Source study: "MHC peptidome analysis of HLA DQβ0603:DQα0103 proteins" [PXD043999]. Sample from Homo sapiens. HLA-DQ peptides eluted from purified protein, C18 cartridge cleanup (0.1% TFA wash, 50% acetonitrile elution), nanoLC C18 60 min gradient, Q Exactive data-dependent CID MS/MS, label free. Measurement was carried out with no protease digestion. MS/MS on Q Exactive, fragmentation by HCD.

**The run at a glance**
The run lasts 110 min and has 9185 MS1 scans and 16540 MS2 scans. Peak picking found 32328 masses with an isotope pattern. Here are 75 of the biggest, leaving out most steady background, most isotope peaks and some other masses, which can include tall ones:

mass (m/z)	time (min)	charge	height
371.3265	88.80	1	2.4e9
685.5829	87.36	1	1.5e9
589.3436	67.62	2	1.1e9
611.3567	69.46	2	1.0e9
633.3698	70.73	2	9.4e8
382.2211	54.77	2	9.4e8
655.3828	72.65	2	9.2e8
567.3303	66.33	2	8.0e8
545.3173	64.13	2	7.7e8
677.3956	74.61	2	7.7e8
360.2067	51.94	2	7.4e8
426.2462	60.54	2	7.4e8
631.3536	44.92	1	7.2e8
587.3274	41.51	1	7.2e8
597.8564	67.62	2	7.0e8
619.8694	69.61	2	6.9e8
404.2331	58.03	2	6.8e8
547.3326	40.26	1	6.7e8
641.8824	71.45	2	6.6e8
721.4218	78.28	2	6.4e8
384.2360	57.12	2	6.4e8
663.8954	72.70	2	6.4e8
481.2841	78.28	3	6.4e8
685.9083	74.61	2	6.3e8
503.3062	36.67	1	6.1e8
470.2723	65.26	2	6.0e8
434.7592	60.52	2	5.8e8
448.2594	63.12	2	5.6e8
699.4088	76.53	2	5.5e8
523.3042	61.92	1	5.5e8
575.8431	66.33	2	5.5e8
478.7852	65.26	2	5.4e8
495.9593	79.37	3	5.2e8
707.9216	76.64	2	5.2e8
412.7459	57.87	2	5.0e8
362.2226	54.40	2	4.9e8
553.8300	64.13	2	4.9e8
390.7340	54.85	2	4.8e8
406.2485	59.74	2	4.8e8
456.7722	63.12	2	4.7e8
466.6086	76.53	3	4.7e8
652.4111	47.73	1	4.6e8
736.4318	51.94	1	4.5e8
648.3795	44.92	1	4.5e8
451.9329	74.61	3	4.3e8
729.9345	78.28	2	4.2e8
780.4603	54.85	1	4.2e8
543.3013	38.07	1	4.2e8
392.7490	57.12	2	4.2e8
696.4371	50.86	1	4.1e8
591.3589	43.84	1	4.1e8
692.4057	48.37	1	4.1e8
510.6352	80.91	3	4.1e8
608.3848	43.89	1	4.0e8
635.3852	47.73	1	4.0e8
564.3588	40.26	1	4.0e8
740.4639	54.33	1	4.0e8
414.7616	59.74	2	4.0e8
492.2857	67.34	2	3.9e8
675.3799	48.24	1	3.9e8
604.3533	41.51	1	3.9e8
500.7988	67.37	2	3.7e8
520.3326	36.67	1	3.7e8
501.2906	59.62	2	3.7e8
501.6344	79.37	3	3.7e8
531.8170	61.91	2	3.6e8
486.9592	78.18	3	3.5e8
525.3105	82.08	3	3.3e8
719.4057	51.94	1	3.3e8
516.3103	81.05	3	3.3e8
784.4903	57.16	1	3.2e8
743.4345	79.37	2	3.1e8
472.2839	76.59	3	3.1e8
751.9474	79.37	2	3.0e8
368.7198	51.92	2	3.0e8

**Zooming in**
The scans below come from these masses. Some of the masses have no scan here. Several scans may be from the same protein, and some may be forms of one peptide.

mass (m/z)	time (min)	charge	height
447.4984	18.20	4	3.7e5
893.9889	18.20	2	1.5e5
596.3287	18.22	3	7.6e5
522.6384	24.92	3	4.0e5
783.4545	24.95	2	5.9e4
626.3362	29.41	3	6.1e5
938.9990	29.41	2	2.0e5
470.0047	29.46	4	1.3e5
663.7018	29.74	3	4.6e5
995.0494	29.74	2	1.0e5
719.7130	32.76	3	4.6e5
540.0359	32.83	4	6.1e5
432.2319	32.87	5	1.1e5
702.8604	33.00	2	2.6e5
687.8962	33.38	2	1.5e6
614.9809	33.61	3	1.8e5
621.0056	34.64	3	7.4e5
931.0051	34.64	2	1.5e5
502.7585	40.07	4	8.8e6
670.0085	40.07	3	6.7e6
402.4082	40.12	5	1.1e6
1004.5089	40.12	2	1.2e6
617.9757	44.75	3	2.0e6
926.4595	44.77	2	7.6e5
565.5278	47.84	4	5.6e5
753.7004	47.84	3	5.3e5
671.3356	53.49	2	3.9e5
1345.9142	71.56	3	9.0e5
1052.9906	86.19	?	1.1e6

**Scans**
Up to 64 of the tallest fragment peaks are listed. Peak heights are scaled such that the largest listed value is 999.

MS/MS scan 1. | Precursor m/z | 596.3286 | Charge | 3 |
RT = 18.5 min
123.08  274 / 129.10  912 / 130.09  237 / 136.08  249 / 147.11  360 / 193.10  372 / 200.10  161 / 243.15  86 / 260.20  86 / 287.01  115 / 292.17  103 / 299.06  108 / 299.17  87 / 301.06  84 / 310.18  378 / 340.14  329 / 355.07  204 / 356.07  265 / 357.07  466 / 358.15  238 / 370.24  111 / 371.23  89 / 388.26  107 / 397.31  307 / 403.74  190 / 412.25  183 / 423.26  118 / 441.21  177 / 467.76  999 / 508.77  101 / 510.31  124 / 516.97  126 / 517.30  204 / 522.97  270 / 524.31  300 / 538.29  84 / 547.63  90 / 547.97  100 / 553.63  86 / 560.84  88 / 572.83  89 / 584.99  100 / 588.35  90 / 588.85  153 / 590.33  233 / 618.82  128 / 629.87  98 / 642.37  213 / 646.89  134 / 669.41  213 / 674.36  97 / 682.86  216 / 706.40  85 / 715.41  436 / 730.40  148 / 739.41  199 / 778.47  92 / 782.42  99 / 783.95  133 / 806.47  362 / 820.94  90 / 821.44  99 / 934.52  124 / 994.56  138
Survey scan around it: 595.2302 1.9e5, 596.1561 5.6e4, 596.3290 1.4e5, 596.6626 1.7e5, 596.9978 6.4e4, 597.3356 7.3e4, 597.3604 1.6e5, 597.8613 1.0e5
Potential peptides: {"GYHHRTEINKKIYK": "near certain"}
Source protein: Large ribosomal subunit protein uL3 (RPL3, P39023)
Ions assigned:
129.10 → y1-H2O
130.09 → y1-NH3
136.08 → imm(Y)
147.11 → y1
193.10 → a2
292.17 → y2-H2O
310.18 → y2
340.14 → b3-H2O
358.15 → b3
423.26 → y3
441.21 → b7(2+)
522.97 → y12(3+)
590.33 → precursor-H2O(3+)
618.82 → b10(2+)
646.89 → y10(2+)
674.36 → b11-NH3(2+)
682.86 → b11(2+)
715.41 → y11(2+)
730.40 → b12-H2O(2+)
739.41 → b12(2+)
783.95 → y12(2+)
820.94 → b13(2+)
821.44 → b13(2+) 13C

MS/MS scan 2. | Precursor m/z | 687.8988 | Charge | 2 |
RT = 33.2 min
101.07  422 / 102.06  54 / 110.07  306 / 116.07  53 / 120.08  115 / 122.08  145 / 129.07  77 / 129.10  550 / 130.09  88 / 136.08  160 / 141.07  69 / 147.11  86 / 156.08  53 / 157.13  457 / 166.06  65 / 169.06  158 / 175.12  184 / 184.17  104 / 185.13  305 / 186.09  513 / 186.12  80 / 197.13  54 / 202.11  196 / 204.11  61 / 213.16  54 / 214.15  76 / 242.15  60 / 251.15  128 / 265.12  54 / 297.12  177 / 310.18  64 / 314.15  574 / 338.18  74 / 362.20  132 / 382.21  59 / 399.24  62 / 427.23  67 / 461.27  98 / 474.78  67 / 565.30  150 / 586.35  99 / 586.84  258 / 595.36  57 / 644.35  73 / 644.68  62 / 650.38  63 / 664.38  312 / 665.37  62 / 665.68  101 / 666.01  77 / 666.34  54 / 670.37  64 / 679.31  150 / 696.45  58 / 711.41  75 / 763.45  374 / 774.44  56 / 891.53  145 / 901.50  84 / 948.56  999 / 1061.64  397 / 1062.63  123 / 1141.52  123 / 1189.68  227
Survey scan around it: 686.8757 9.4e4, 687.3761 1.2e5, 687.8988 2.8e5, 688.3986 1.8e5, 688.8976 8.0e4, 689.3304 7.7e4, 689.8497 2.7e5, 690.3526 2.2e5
Potential peptides: {"GQQIGKVVQVYR": "near certain"}
Source protein: Ribosomal protein uL24-like (RPL26L1, Q9UNX3) (or a close relative)
Ions assigned:
101.07 → imm(Q)
136.08 → imm(Y)
169.06 → b2-NH3
175.12 → y1
186.09 → b2
186.12 → int GK
214.15 → int QI-CO
242.15 → int QI
297.12 → b3-NH3
314.15 → b3
338.18 → y2
399.24 → a4
427.23 → b4
474.78 → y8(2+)
565.30 → y4
586.84 → y10-NH3(2+)
595.36 → y10(2+)
664.38 → y5
711.41 → b7
763.45 → y6
891.53 → y7
948.56 → y8
1061.64 → y9

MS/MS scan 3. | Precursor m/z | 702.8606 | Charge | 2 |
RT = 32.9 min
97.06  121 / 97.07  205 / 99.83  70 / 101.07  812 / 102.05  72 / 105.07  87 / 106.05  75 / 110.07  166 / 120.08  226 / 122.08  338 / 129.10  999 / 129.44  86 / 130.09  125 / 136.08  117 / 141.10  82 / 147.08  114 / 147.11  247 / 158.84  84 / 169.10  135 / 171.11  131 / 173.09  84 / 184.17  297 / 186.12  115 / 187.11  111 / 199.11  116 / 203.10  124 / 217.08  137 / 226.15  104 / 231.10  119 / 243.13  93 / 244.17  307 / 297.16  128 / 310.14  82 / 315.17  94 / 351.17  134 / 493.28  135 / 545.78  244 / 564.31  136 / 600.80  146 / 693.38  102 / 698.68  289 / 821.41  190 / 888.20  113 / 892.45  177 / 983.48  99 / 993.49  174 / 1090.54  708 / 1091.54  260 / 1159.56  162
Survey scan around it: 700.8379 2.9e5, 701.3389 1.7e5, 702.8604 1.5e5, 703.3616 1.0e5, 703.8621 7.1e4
Potential peptides: {"VSQPTAEQAQAFK": "near certain"}
Source protein: Serine/threonine-protein kinase A-Raf (ARAF, P10398)
Ions assigned:
101.07 → imm(Q)
102.05 → imm(E)
120.08 → imm(F)
129.10 → y1-H2O
130.09 → y1-NH3
147.11 → y1
169.10 → b2-H2O
187.11 → b2
297.16 → b3-H2O
315.17 → b3
493.28 → y4
545.78 → y10(2+)
564.31 → y5
600.80 → y11-H2O(2+)
821.41 → y7
892.45 → y8
993.49 → y9
1090.54 → y10

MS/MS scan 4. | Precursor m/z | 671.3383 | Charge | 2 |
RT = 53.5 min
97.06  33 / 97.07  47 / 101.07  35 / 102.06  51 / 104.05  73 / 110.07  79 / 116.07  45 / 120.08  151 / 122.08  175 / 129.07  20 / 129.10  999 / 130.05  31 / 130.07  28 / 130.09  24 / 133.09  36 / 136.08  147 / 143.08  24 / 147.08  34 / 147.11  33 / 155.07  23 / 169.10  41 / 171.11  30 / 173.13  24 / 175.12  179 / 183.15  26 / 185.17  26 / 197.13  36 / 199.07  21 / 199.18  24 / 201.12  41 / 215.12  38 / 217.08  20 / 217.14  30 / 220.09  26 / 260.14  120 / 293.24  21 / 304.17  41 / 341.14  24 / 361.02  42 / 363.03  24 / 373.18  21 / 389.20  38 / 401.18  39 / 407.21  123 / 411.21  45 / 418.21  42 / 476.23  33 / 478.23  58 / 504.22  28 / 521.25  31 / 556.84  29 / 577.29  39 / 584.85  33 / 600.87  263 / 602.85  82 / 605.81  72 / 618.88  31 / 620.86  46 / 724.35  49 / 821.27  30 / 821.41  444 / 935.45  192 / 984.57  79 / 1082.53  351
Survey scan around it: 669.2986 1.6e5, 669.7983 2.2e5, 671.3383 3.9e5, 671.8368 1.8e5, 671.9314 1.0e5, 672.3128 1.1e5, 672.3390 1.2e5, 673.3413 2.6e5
Potential peptides: {"MKFNPFVTSDR": "very likely"}
Source protein: Ribosomal protein uL24-like (RPL26L1, Q9UNX3) (or a close relative)
Ions assigned:
104.05 → imm(M)
120.08 → imm(F)
175.12 → y1
260.14 → b2
389.20 → b3-H2O
407.21 → b3
411.21 → y7(2+)
478.23 → y4
504.22 → b4-NH3
521.25 → b4
577.29 → y5
605.81 → y10(2+)
724.35 → y6
821.41 → y7
935.45 → y8
1082.53 → y9

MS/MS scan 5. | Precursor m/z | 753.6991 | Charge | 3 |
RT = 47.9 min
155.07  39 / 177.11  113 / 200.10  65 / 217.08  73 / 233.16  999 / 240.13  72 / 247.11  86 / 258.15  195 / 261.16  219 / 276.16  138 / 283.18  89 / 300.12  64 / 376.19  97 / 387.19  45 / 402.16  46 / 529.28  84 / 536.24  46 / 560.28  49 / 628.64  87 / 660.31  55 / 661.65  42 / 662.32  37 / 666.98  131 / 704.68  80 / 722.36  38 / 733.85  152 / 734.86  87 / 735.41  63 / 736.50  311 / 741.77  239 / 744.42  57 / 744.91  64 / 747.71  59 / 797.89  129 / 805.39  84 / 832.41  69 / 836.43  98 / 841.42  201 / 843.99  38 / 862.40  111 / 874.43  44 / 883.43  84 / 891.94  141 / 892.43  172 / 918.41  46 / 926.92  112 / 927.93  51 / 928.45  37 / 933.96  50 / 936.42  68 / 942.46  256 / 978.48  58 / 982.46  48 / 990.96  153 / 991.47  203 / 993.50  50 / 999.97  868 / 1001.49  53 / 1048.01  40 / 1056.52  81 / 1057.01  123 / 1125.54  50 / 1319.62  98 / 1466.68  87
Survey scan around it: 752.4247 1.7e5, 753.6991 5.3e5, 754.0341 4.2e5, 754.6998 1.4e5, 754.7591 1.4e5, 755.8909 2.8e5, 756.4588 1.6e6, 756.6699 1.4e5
Potential peptides: {"FIDTTSKFGHGRFQTMEEK": "near certain"}
Source protein: Large ribosomal subunit protein uL3 (RPL3, P39023)
Ions assigned:
217.08 → int DT
233.16 → a2
258.15 → y2-H2O
261.16 → b2
276.16 → y2
376.19 → b3
387.19 → y3-H2O
536.24 → y4
560.28 → b5-H2O
628.64 → y16(3+)
660.31 → y11(2+)
666.98 → y17(3+)
704.68 → y18(3+)
733.85 → y12(2+)
797.89 → y13(2+)
832.41 → y14-H2O(2+)
841.42 → y14(2+)
883.43 → y15-NH3(2+)
891.94 → y15(2+)
942.46 → y16(2+)
990.96 → y17-H2O(2+)
991.47 → y17-NH3(2+)
999.97 → y17(2+)
1048.01 → y18-NH3(2+)
1056.52 → y18(2+)
1057.01 → b18(2+)
1125.54 → y9
1319.62 → y11
1466.68 → y12

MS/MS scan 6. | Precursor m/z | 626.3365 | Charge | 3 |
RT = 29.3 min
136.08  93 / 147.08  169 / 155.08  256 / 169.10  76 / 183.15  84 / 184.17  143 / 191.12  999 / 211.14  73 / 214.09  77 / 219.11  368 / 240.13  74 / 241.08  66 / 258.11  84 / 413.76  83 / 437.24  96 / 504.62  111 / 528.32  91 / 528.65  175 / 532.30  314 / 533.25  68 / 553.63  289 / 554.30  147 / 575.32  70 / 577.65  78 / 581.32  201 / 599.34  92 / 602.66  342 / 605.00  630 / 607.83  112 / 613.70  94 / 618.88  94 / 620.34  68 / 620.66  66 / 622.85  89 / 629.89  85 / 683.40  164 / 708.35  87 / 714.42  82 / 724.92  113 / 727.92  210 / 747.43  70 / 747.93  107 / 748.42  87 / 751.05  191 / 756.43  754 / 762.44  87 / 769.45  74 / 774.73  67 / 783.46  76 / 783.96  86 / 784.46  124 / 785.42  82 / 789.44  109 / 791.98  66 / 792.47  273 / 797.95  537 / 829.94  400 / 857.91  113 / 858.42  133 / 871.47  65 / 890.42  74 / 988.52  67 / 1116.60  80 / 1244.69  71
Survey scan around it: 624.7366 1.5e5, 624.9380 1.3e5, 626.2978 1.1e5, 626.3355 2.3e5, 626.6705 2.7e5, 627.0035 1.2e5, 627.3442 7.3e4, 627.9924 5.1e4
Potential peptides: {"AFM[Oxidation]GPLKKDRIAKEEGA": "near certain"}
Source protein: Large ribosomal subunit protein uL3 (RPL3, P39023)
Ions assigned:
147.08 → y2
191.12 → a2
219.11 → b2
258.11 → y3-H2O
437.24 → y8(2+)
504.62 → y14(3+)
533.25 → y5
553.63 → y15(3+)
602.66 → y16(3+)
605.00 → precursor-CH4SO(3+)
620.34 → precursor-H2O(3+)
620.66 → precursor-NH3(3+)
622.85 → y11(2+)
727.92 → y13(2+)
747.43 → y14-H2O(2+)
747.93 → y14-NH3(2+)
756.43 → y14(2+)
797.95 → y15-CH4SO(2+)
829.94 → y15(2+)
871.47 → b8-H2O
1116.60 → y10
1244.69 → y11

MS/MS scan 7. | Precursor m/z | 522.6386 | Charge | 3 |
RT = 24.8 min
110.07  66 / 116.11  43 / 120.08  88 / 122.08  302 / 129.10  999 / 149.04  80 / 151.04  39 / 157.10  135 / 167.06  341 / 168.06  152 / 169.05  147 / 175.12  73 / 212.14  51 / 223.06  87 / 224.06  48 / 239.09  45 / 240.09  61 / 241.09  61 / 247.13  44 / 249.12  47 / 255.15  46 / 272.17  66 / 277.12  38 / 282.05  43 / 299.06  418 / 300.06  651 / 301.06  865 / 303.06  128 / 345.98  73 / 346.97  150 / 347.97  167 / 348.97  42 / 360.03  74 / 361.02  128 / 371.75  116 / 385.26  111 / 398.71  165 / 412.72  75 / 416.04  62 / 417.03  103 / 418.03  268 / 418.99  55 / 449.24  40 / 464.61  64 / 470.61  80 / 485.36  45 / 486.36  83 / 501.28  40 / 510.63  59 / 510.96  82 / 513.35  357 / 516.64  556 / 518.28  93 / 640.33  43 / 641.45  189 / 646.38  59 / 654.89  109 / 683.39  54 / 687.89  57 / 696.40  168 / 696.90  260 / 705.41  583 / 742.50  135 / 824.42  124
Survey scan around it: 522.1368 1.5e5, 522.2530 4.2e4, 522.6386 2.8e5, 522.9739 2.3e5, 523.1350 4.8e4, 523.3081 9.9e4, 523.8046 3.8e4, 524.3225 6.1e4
Potential peptides: {"GVTSRWHTKKLPR": "near certain"}
Source protein: Large ribosomal subunit protein uL3 (RPL3, P39023) (or a close relative)
Ions assigned:
110.07 → imm(H)
129.10 → a2
157.10 → b2
175.12 → y1
255.15 → y2-NH3
272.17 → y2
371.75 → y6(2+)
385.26 → y3
412.72 → b7(2+)
470.61 → y11(3+)
501.28 → b5
513.35 → y4
516.64 → precursor-H2O(3+)
518.28 → b9-H2O(2+)
641.45 → y5
646.38 → y10-NH3(2+)
654.89 → y10(2+)
687.89 → b12-NH3(2+)
696.40 → b12(2+)
696.90 → y11-NH3(2+)
705.41 → y11(2+)
742.50 → y6
824.42 → b7

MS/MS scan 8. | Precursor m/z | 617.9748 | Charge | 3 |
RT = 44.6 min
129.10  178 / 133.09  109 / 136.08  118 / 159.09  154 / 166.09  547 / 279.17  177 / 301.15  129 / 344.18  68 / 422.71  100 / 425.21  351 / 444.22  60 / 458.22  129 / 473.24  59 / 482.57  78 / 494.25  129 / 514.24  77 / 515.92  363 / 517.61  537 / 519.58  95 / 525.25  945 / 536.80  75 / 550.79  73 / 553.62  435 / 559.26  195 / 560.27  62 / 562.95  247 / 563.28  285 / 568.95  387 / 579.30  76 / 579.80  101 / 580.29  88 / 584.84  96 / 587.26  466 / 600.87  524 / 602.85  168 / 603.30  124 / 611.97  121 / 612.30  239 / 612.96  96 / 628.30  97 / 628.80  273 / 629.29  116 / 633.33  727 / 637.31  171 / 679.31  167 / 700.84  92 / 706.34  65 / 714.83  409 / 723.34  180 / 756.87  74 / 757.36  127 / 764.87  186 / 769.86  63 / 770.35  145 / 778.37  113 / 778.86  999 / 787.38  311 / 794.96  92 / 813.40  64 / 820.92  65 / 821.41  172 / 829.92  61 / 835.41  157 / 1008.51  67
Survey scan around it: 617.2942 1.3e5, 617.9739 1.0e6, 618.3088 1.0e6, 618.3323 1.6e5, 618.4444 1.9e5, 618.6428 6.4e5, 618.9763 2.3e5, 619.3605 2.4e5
Potential peptides: {"WDRETRSARDTAQIF": "near certain"}
Source protein: HLA class I histocompatibility antigen, alpha chain E (HLA-E, P13747)
Ions assigned:
159.09 → imm(W)
166.09 → y1
279.17 → y2
301.15 → int TAQ
422.71 → b6(2+)
444.22 → int ARDT
458.22 → b3
517.61 → y13(3+)
559.26 → a4
579.80 → b9(2+)
587.26 → b4
611.97 → precursor-H2O(3+)
612.30 → precursor-NH3(3+)
628.30 → b10-H2O(2+)
628.80 → b10-NH3(2+)
633.33 → y11(2+)
637.31 → b10(2+)
679.31 → b11-NH3(2+)
714.83 → b12-NH3(2+)
723.34 → b12(2+)
778.37 → b13-H2O(2+)
778.86 → b13-NH3(2+)
787.38 → b13(2+)
835.41 → b14-NH3(2+)
1008.51 → y9

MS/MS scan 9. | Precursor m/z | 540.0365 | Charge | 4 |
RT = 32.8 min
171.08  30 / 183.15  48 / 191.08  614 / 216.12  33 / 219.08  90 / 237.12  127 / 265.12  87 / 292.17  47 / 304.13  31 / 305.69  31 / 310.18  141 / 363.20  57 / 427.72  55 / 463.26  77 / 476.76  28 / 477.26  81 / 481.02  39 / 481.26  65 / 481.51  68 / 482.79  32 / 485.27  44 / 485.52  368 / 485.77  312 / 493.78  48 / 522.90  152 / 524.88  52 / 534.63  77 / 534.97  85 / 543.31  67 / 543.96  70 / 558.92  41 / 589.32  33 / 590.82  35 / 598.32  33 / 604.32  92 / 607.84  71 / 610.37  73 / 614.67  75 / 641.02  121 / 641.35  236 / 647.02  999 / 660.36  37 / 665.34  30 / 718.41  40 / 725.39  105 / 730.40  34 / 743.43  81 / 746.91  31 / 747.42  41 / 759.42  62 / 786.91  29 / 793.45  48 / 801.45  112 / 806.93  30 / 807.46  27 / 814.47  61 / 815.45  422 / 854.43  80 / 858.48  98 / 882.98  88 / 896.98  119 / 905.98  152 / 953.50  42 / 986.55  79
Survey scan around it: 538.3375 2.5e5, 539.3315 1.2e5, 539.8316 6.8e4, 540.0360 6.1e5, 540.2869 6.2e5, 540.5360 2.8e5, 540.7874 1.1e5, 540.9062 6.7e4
Potential peptides: {"SMPIRKDDEVQVVRGHYK": "near certain"}
Source protein: Ribosomal protein uL24-like (RPL26L1, Q9UNX3) (or a close relative)
Ions assigned:
191.08 → a2
219.08 → b2
292.17 → y2-H2O
310.18 → y2
485.52 → y16(4+)
485.77 → y16(4+) 13C
493.78 → y8(2+)
543.31 → y9(2+)
607.84 → y10(2+)
610.37 → int PIRKD
614.67 → y15(3+)
647.02 → y16(3+)
660.36 → y5
665.34 → y11(2+)
725.39 → int PIRKDD
759.42 → y6
786.91 → y13(2+)
986.55 → y8

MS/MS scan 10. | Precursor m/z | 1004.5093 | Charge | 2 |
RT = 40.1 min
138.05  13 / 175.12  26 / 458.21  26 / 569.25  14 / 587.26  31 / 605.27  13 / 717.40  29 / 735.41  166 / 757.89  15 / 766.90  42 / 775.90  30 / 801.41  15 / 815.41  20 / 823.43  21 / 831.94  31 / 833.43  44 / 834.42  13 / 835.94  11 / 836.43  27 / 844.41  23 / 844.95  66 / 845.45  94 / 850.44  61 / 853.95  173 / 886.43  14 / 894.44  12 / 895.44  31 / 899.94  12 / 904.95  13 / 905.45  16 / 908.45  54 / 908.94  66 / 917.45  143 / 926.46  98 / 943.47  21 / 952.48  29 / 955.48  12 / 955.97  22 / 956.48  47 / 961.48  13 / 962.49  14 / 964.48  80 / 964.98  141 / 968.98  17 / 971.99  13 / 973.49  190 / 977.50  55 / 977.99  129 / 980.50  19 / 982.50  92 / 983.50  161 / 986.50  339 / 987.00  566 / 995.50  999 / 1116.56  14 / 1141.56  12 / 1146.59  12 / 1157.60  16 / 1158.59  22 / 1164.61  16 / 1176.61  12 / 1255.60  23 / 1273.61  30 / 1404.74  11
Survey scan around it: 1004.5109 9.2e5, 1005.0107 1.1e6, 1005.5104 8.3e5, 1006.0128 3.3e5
Compared with scan 8, this peptide measures about 156.10 Da heavier. Shared peaks include scan 8's b3 and b4. Shifted by that mass: that scan's y9 to 1164.61 (y10 here).
Potential peptides: {"WDRETRSARDTAQIFR": "very likely"}
Source protein: HLA class I histocompatibility antigen, alpha chain E (HLA-E, P13747)
Ions assigned:
175.12 → y1
458.21 → b3
569.25 → b4-H2O
587.26 → b4
717.40 → y6-H2O
735.41 → y6
766.90 → y13-H2O(2+)
775.90 → y13(2+)
844.41 → b6
844.95 → y14-H2O(2+)
845.45 → y14-NH3(2+)
850.44 → y7
853.95 → y14(2+)
908.45 → b15-H2O(2+)
908.94 → b15-NH3(2+)
917.45 → b15(2+)
995.50 → precursor-H2O(2+)
1146.59 → y10-H2O
1158.59 → b9
1164.61 → y10
1255.60 → b10-H2O
1273.61 → b10
1404.74 → y12-NH3

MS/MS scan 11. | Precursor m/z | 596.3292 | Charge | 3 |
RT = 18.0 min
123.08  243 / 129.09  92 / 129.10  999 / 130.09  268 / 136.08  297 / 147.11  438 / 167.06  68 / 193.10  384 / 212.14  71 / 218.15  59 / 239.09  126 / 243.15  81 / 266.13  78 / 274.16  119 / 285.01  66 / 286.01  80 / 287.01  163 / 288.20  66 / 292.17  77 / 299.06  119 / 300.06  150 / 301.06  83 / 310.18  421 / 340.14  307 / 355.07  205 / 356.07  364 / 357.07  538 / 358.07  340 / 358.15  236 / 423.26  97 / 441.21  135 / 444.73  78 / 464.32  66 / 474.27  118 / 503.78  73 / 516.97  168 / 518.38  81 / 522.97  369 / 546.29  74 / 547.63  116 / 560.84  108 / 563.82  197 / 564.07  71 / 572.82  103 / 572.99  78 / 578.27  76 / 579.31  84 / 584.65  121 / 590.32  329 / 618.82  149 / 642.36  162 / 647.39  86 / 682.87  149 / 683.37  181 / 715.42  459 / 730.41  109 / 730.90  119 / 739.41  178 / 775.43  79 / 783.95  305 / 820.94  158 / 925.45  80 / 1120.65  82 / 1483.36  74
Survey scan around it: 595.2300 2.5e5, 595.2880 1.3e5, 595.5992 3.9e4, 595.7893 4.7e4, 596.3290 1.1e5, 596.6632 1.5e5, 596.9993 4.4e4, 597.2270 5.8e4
Same precursor as scan 1. The peaks in common include that scan's b12(2+), b13(2+), y1, y2, y3, y11(2+), y12(2+) and y12(3+).
Potential peptides: {"GYHHRTEINKKIYK": "near certain"}
Source protein: Large ribosomal subunit protein uL3 (RPL3, P39023)
Ions assigned:
129.10 → y1-H2O
130.09 → y1-NH3
136.08 → imm(Y)
147.11 → y1
193.10 → a2
292.17 → y2-H2O
310.18 → y2
340.14 → b3-H2O
358.15 → b3
423.26 → y3
441.21 → b7(2+)
522.97 → y12(3+)
590.32 → precursor-H2O(3+)
618.82 → b10(2+)
682.87 → b11(2+)
683.37 → b11(2+) 13C
715.42 → y11(2+)
730.41 → b12-H2O(2+)
730.90 → b12-NH3(2+)
739.41 → b12(2+)
775.43 → y12-NH3(2+)
783.95 → y12(2+)
820.94 → b13(2+)

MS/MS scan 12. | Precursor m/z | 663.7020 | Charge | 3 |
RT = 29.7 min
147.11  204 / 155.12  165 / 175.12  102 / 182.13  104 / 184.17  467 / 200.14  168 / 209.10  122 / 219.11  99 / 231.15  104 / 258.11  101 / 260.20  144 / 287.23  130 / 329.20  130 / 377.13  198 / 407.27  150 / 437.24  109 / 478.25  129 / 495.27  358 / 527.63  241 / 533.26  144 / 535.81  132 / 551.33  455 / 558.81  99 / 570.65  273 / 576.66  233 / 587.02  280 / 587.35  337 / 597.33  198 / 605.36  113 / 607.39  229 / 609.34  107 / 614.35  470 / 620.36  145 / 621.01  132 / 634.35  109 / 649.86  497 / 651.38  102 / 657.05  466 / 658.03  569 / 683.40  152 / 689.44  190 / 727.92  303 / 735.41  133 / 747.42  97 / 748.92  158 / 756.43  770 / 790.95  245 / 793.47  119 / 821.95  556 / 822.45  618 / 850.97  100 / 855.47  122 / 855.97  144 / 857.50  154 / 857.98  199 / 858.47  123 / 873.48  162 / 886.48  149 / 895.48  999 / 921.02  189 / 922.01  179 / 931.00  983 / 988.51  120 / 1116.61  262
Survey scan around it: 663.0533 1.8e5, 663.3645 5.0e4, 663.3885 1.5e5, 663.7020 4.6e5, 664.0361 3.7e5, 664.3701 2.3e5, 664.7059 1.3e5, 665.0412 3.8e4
Relative to scan 6, this peptide measures about 112.10 Da heavier. Shared peaks include that scan's y5, y8(2+), y13(2+) and y14(2+).
Potential peptides: {"KAFMGPLKKDRIAKEEGA": "near certain"}
Source protein: Large ribosomal subunit protein uL3 (RPL3, P39023)
Ions assigned:
182.13 → b2-H2O
200.14 → b2
219.11 → int AF
258.11 → y3-H2O
329.20 → b3-H2O
437.24 → y8(2+)
478.25 → b4
533.26 → y5
558.81 → b10(2+)
597.33 → y16(3+)
614.35 → y11-NH3(2+)
658.03 → precursor-NH3(3+)
727.92 → y13(2+)
747.42 → y14-H2O(2+)
756.43 → y14(2+)
821.95 → y15(2+)
822.45 → y15(2+) 13C
855.47 → y8-H2O
857.50 → b15(2+)
873.48 → y8
886.48 → y16-H2O(2+)
895.48 → y16(2+)
922.01 → b16(2+)
931.00 → y17(2+)
988.51 → y9
1116.61 → b10

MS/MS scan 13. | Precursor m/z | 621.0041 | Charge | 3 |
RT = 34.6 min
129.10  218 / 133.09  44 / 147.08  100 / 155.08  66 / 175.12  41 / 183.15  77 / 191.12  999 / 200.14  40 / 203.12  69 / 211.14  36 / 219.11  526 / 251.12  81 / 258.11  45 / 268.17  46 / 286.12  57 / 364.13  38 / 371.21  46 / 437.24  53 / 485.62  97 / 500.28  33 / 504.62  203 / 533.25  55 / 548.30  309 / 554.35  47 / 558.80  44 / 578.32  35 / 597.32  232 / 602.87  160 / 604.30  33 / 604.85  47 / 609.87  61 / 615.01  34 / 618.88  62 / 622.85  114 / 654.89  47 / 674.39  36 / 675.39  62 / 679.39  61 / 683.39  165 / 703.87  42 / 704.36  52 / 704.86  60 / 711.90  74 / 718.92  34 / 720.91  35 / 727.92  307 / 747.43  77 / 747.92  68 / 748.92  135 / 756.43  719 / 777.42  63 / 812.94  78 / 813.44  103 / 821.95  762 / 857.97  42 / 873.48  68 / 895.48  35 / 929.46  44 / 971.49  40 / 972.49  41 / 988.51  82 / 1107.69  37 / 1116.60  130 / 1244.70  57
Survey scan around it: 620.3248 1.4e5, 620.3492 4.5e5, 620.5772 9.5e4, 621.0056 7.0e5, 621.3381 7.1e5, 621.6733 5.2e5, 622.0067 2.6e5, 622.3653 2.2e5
Compared with scan 6, this peptide measures about 16.00 Da lighter. Shared peaks include scan 6's y5, y8(2+), y10, y11, y11(2+), y13(2+), y14(2+) and y14(3+). Shifted by that mass, divided by the ion's charge: that scan's y15(2+) to 821.95, y15(3+) to 548.30, y16(3+) to 597.32.
Potential peptides: {"AFMGPLKKDRIAKEEGA": "near certain"}
Source protein: Large ribosomal subunit protein uL3 (RPL3, P39023)
Ions assigned:
147.08 → y2
155.08 → int GP
183.15 → int PL-CO
191.12 → a2
200.14 → int AK
211.14 → int PL
219.11 → b2
258.11 → y3-H2O
268.17 → int GPL
286.12 → int MGP
437.24 → y8(2+)
504.62 → y14(3+)
533.25 → y5
548.30 → y15(3+)
558.80 → y10(2+)
597.32 → y16(3+)
604.30 → y6
615.01 → precursor-H2O(3+)
622.85 → y11(2+)
679.39 → y12(2+)
718.92 → y13-H2O(2+)
727.92 → y13(2+)
747.43 → y14-H2O(2+)
747.92 → y14-NH3(2+)
756.43 → y14(2+)
812.94 → y15-H2O(2+)
813.44 → y15-NH3(2+)
821.95 → y15(2+)
857.97 → b15(2+)
873.48 → y8
895.48 → y16(2+)
971.49 → b9-NH3
972.49 → b9-NH3 13C
988.51 → b9
1116.60 → y10
1244.70 → y11

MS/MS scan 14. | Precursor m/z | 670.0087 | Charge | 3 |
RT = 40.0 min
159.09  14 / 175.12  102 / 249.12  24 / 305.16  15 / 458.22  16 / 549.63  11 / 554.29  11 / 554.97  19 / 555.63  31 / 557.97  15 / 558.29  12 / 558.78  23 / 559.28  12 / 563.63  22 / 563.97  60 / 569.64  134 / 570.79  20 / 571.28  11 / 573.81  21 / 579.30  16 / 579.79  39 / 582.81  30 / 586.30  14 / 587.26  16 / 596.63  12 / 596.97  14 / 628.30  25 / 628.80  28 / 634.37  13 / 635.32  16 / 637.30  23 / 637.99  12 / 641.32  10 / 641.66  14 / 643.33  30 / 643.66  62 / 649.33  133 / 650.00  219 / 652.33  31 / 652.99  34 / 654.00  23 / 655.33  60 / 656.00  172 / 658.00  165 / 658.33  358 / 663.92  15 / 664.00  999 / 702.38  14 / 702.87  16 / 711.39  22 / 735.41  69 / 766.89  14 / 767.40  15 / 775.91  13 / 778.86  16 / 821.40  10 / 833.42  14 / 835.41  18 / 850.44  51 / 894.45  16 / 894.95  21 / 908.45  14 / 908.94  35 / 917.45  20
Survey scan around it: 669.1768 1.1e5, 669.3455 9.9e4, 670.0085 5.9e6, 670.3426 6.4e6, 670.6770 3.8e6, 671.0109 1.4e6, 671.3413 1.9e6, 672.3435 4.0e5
Same neutral mass as scan 10, at another charge and at about the same time. The peaks in common include that scan's b3, b4, b15(2+), y1, y6, y7 and y13(2+).
Potential peptides: {"WDRETRSARDTAQIFR": "very likely"}
Source protein: HLA class I histocompatibility antigen, alpha chain E (HLA-E, P13747)
Ions assigned:
159.09 → imm(W)
175.12 → y1
305.16 → y2-NH3
458.22 → b3
569.64 → y14(3+)
570.79 → b9-H2O(2+)
571.28 → b9-NH3(2+)
573.81 → y10-H2O(2+)
579.79 → b9(2+)
582.81 → y10(2+)
587.26 → b4
628.30 → b10-H2O(2+)
628.80 → b10-NH3(2+)
634.37 → y5
637.30 → b10(2+)
664.00 → precursor-H2O(3+)
702.38 → y12-H2O(2+)
702.87 → y12-NH3(2+)
711.39 → y12(2+)
735.41 → y6
766.89 → y13-H2O(2+)
767.40 → y13-H2O(2+) 13C
775.91 → y13(2+)
778.86 → b13-NH3(2+)
833.42 → y7-NH3
835.41 → b14-NH3(2+)
850.44 → y7
908.45 → b15-H2O(2+)
908.94 → b15-NH3(2+)
917.45 → b15(2+)

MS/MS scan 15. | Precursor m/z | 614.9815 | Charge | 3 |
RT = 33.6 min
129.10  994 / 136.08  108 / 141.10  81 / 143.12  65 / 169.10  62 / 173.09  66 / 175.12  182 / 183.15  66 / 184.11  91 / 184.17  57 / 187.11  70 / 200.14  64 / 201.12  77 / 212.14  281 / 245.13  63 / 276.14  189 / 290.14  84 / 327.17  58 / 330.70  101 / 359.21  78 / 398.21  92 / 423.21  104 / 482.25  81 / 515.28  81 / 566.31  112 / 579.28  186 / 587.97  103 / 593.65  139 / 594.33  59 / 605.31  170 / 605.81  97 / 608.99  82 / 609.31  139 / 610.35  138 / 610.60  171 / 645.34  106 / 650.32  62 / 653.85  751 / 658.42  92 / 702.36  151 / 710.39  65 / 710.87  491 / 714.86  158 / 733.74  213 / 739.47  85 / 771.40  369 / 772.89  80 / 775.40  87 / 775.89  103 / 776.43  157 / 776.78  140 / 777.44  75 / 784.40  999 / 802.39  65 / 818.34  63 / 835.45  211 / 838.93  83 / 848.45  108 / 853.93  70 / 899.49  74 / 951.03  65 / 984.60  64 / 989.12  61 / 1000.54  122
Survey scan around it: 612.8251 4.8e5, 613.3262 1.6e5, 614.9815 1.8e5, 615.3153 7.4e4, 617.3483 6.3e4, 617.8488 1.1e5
Potential peptides: {"M[Oxidation]KFNPFVTSDRSKNR": "near certain"}
Source protein: Ribosomal protein uL24-like (RPL26L1, Q9UNX3) (or a close relative)
Ions assigned:
175.12 → y1
212.14 → b2-CH4SO
276.14 → b2
330.70 → y5(2+)
359.21 → b3-CH4SO
423.21 → b3
482.25 → y8(2+)
593.65 → precursor-CH4SO(3+)
605.31 → y10(2+)
645.34 → y11-NH3(2+)
653.85 → y11(2+)
702.36 → y12-NH3(2+)
710.87 → y12(2+)
775.89 → y13-NH3(2+)
784.40 → y13(2+)
848.45 → y14(2+)

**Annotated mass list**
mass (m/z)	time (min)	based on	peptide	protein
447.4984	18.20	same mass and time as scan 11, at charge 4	GYHHRTEINKKIYK	RPL3
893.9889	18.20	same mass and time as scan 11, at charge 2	GYHHRTEINKKIYK	RPL3
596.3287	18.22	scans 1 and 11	GYHHRTEINKKIYK	RPL3
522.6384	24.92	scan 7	GVTSRWHTKKLPR	RPL3 (or a close relative)
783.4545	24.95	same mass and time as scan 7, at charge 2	GVTSRWHTKKLPR	RPL3 (or a close relative)
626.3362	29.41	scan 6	AFM[Oxidation]GPLKKDRIAKEEGA	RPL3
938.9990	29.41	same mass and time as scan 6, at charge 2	AFM[Oxidation]GPLKKDRIAKEEGA	RPL3
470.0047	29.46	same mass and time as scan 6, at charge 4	AFM[Oxidation]GPLKKDRIAKEEGA	RPL3
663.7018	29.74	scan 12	KAFMGPLKKDRIAKEEGA	RPL3
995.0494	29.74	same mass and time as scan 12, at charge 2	KAFMGPLKKDRIAKEEGA	RPL3
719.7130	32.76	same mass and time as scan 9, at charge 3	SMPIRKDDEVQVVRGHYK	RPL26L1 (or a close relative)
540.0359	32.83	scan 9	SMPIRKDDEVQVVRGHYK	RPL26L1 (or a close relative)
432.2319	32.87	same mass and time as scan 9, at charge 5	SMPIRKDDEVQVVRGHYK	RPL26L1 (or a close relative)
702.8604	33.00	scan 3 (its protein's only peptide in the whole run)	VSQPTAEQAQAFK	ARAF (rests on one peptide)
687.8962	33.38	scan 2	GQQIGKVVQVYR	RPL26L1 (or a close relative)
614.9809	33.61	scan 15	M[Oxidation]KFNPFVTSDRSKNR	RPL26L1 (or a close relative)
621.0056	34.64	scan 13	AFMGPLKKDRIAKEEGA	RPL3
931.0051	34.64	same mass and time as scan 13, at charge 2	AFMGPLKKDRIAKEEGA	RPL3
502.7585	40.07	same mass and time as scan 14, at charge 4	WDRETRSARDTAQIFR	HLA-E
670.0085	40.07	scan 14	WDRETRSARDTAQIFR	HLA-E
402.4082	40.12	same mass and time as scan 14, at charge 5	WDRETRSARDTAQIFR	HLA-E
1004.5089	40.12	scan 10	WDRETRSARDTAQIFR	HLA-E
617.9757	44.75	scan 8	WDRETRSARDTAQIF	HLA-E
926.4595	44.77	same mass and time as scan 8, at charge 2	WDRETRSARDTAQIF	HLA-E
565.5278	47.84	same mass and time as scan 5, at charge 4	FIDTTSKFGHGRFQTMEEK	RPL3
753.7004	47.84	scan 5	FIDTTSKFGHGRFQTMEEK	RPL3
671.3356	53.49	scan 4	MKFNPFVTSDR	RPL26L1 (or a close relative)
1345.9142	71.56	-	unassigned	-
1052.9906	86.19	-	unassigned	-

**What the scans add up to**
- Scans 1, 5, 6, 7, 11, 12 and 13: 5 peptides of Large ribosomal subunit protein uL3 (RPL3, P39023). These scans cover residues 230-242, 273-286 and 367-403 of its 403 residues. 1 of the peptides could also come from a close relative.
- Scans 2, 4, 9 and 15: 4 peptides of Ribosomal protein uL24-like (RPL26L1, Q9UNX3). These scans cover residues 1-15 and 46-75 of its 145 residues. Each could also come from a close relative.
- Scans 8, 10 and 14: 2 peptides of HLA class I histocompatibility antigen, alpha chain E (HLA-E, P13747). These scans cover residues 81-96 of its 358 residues.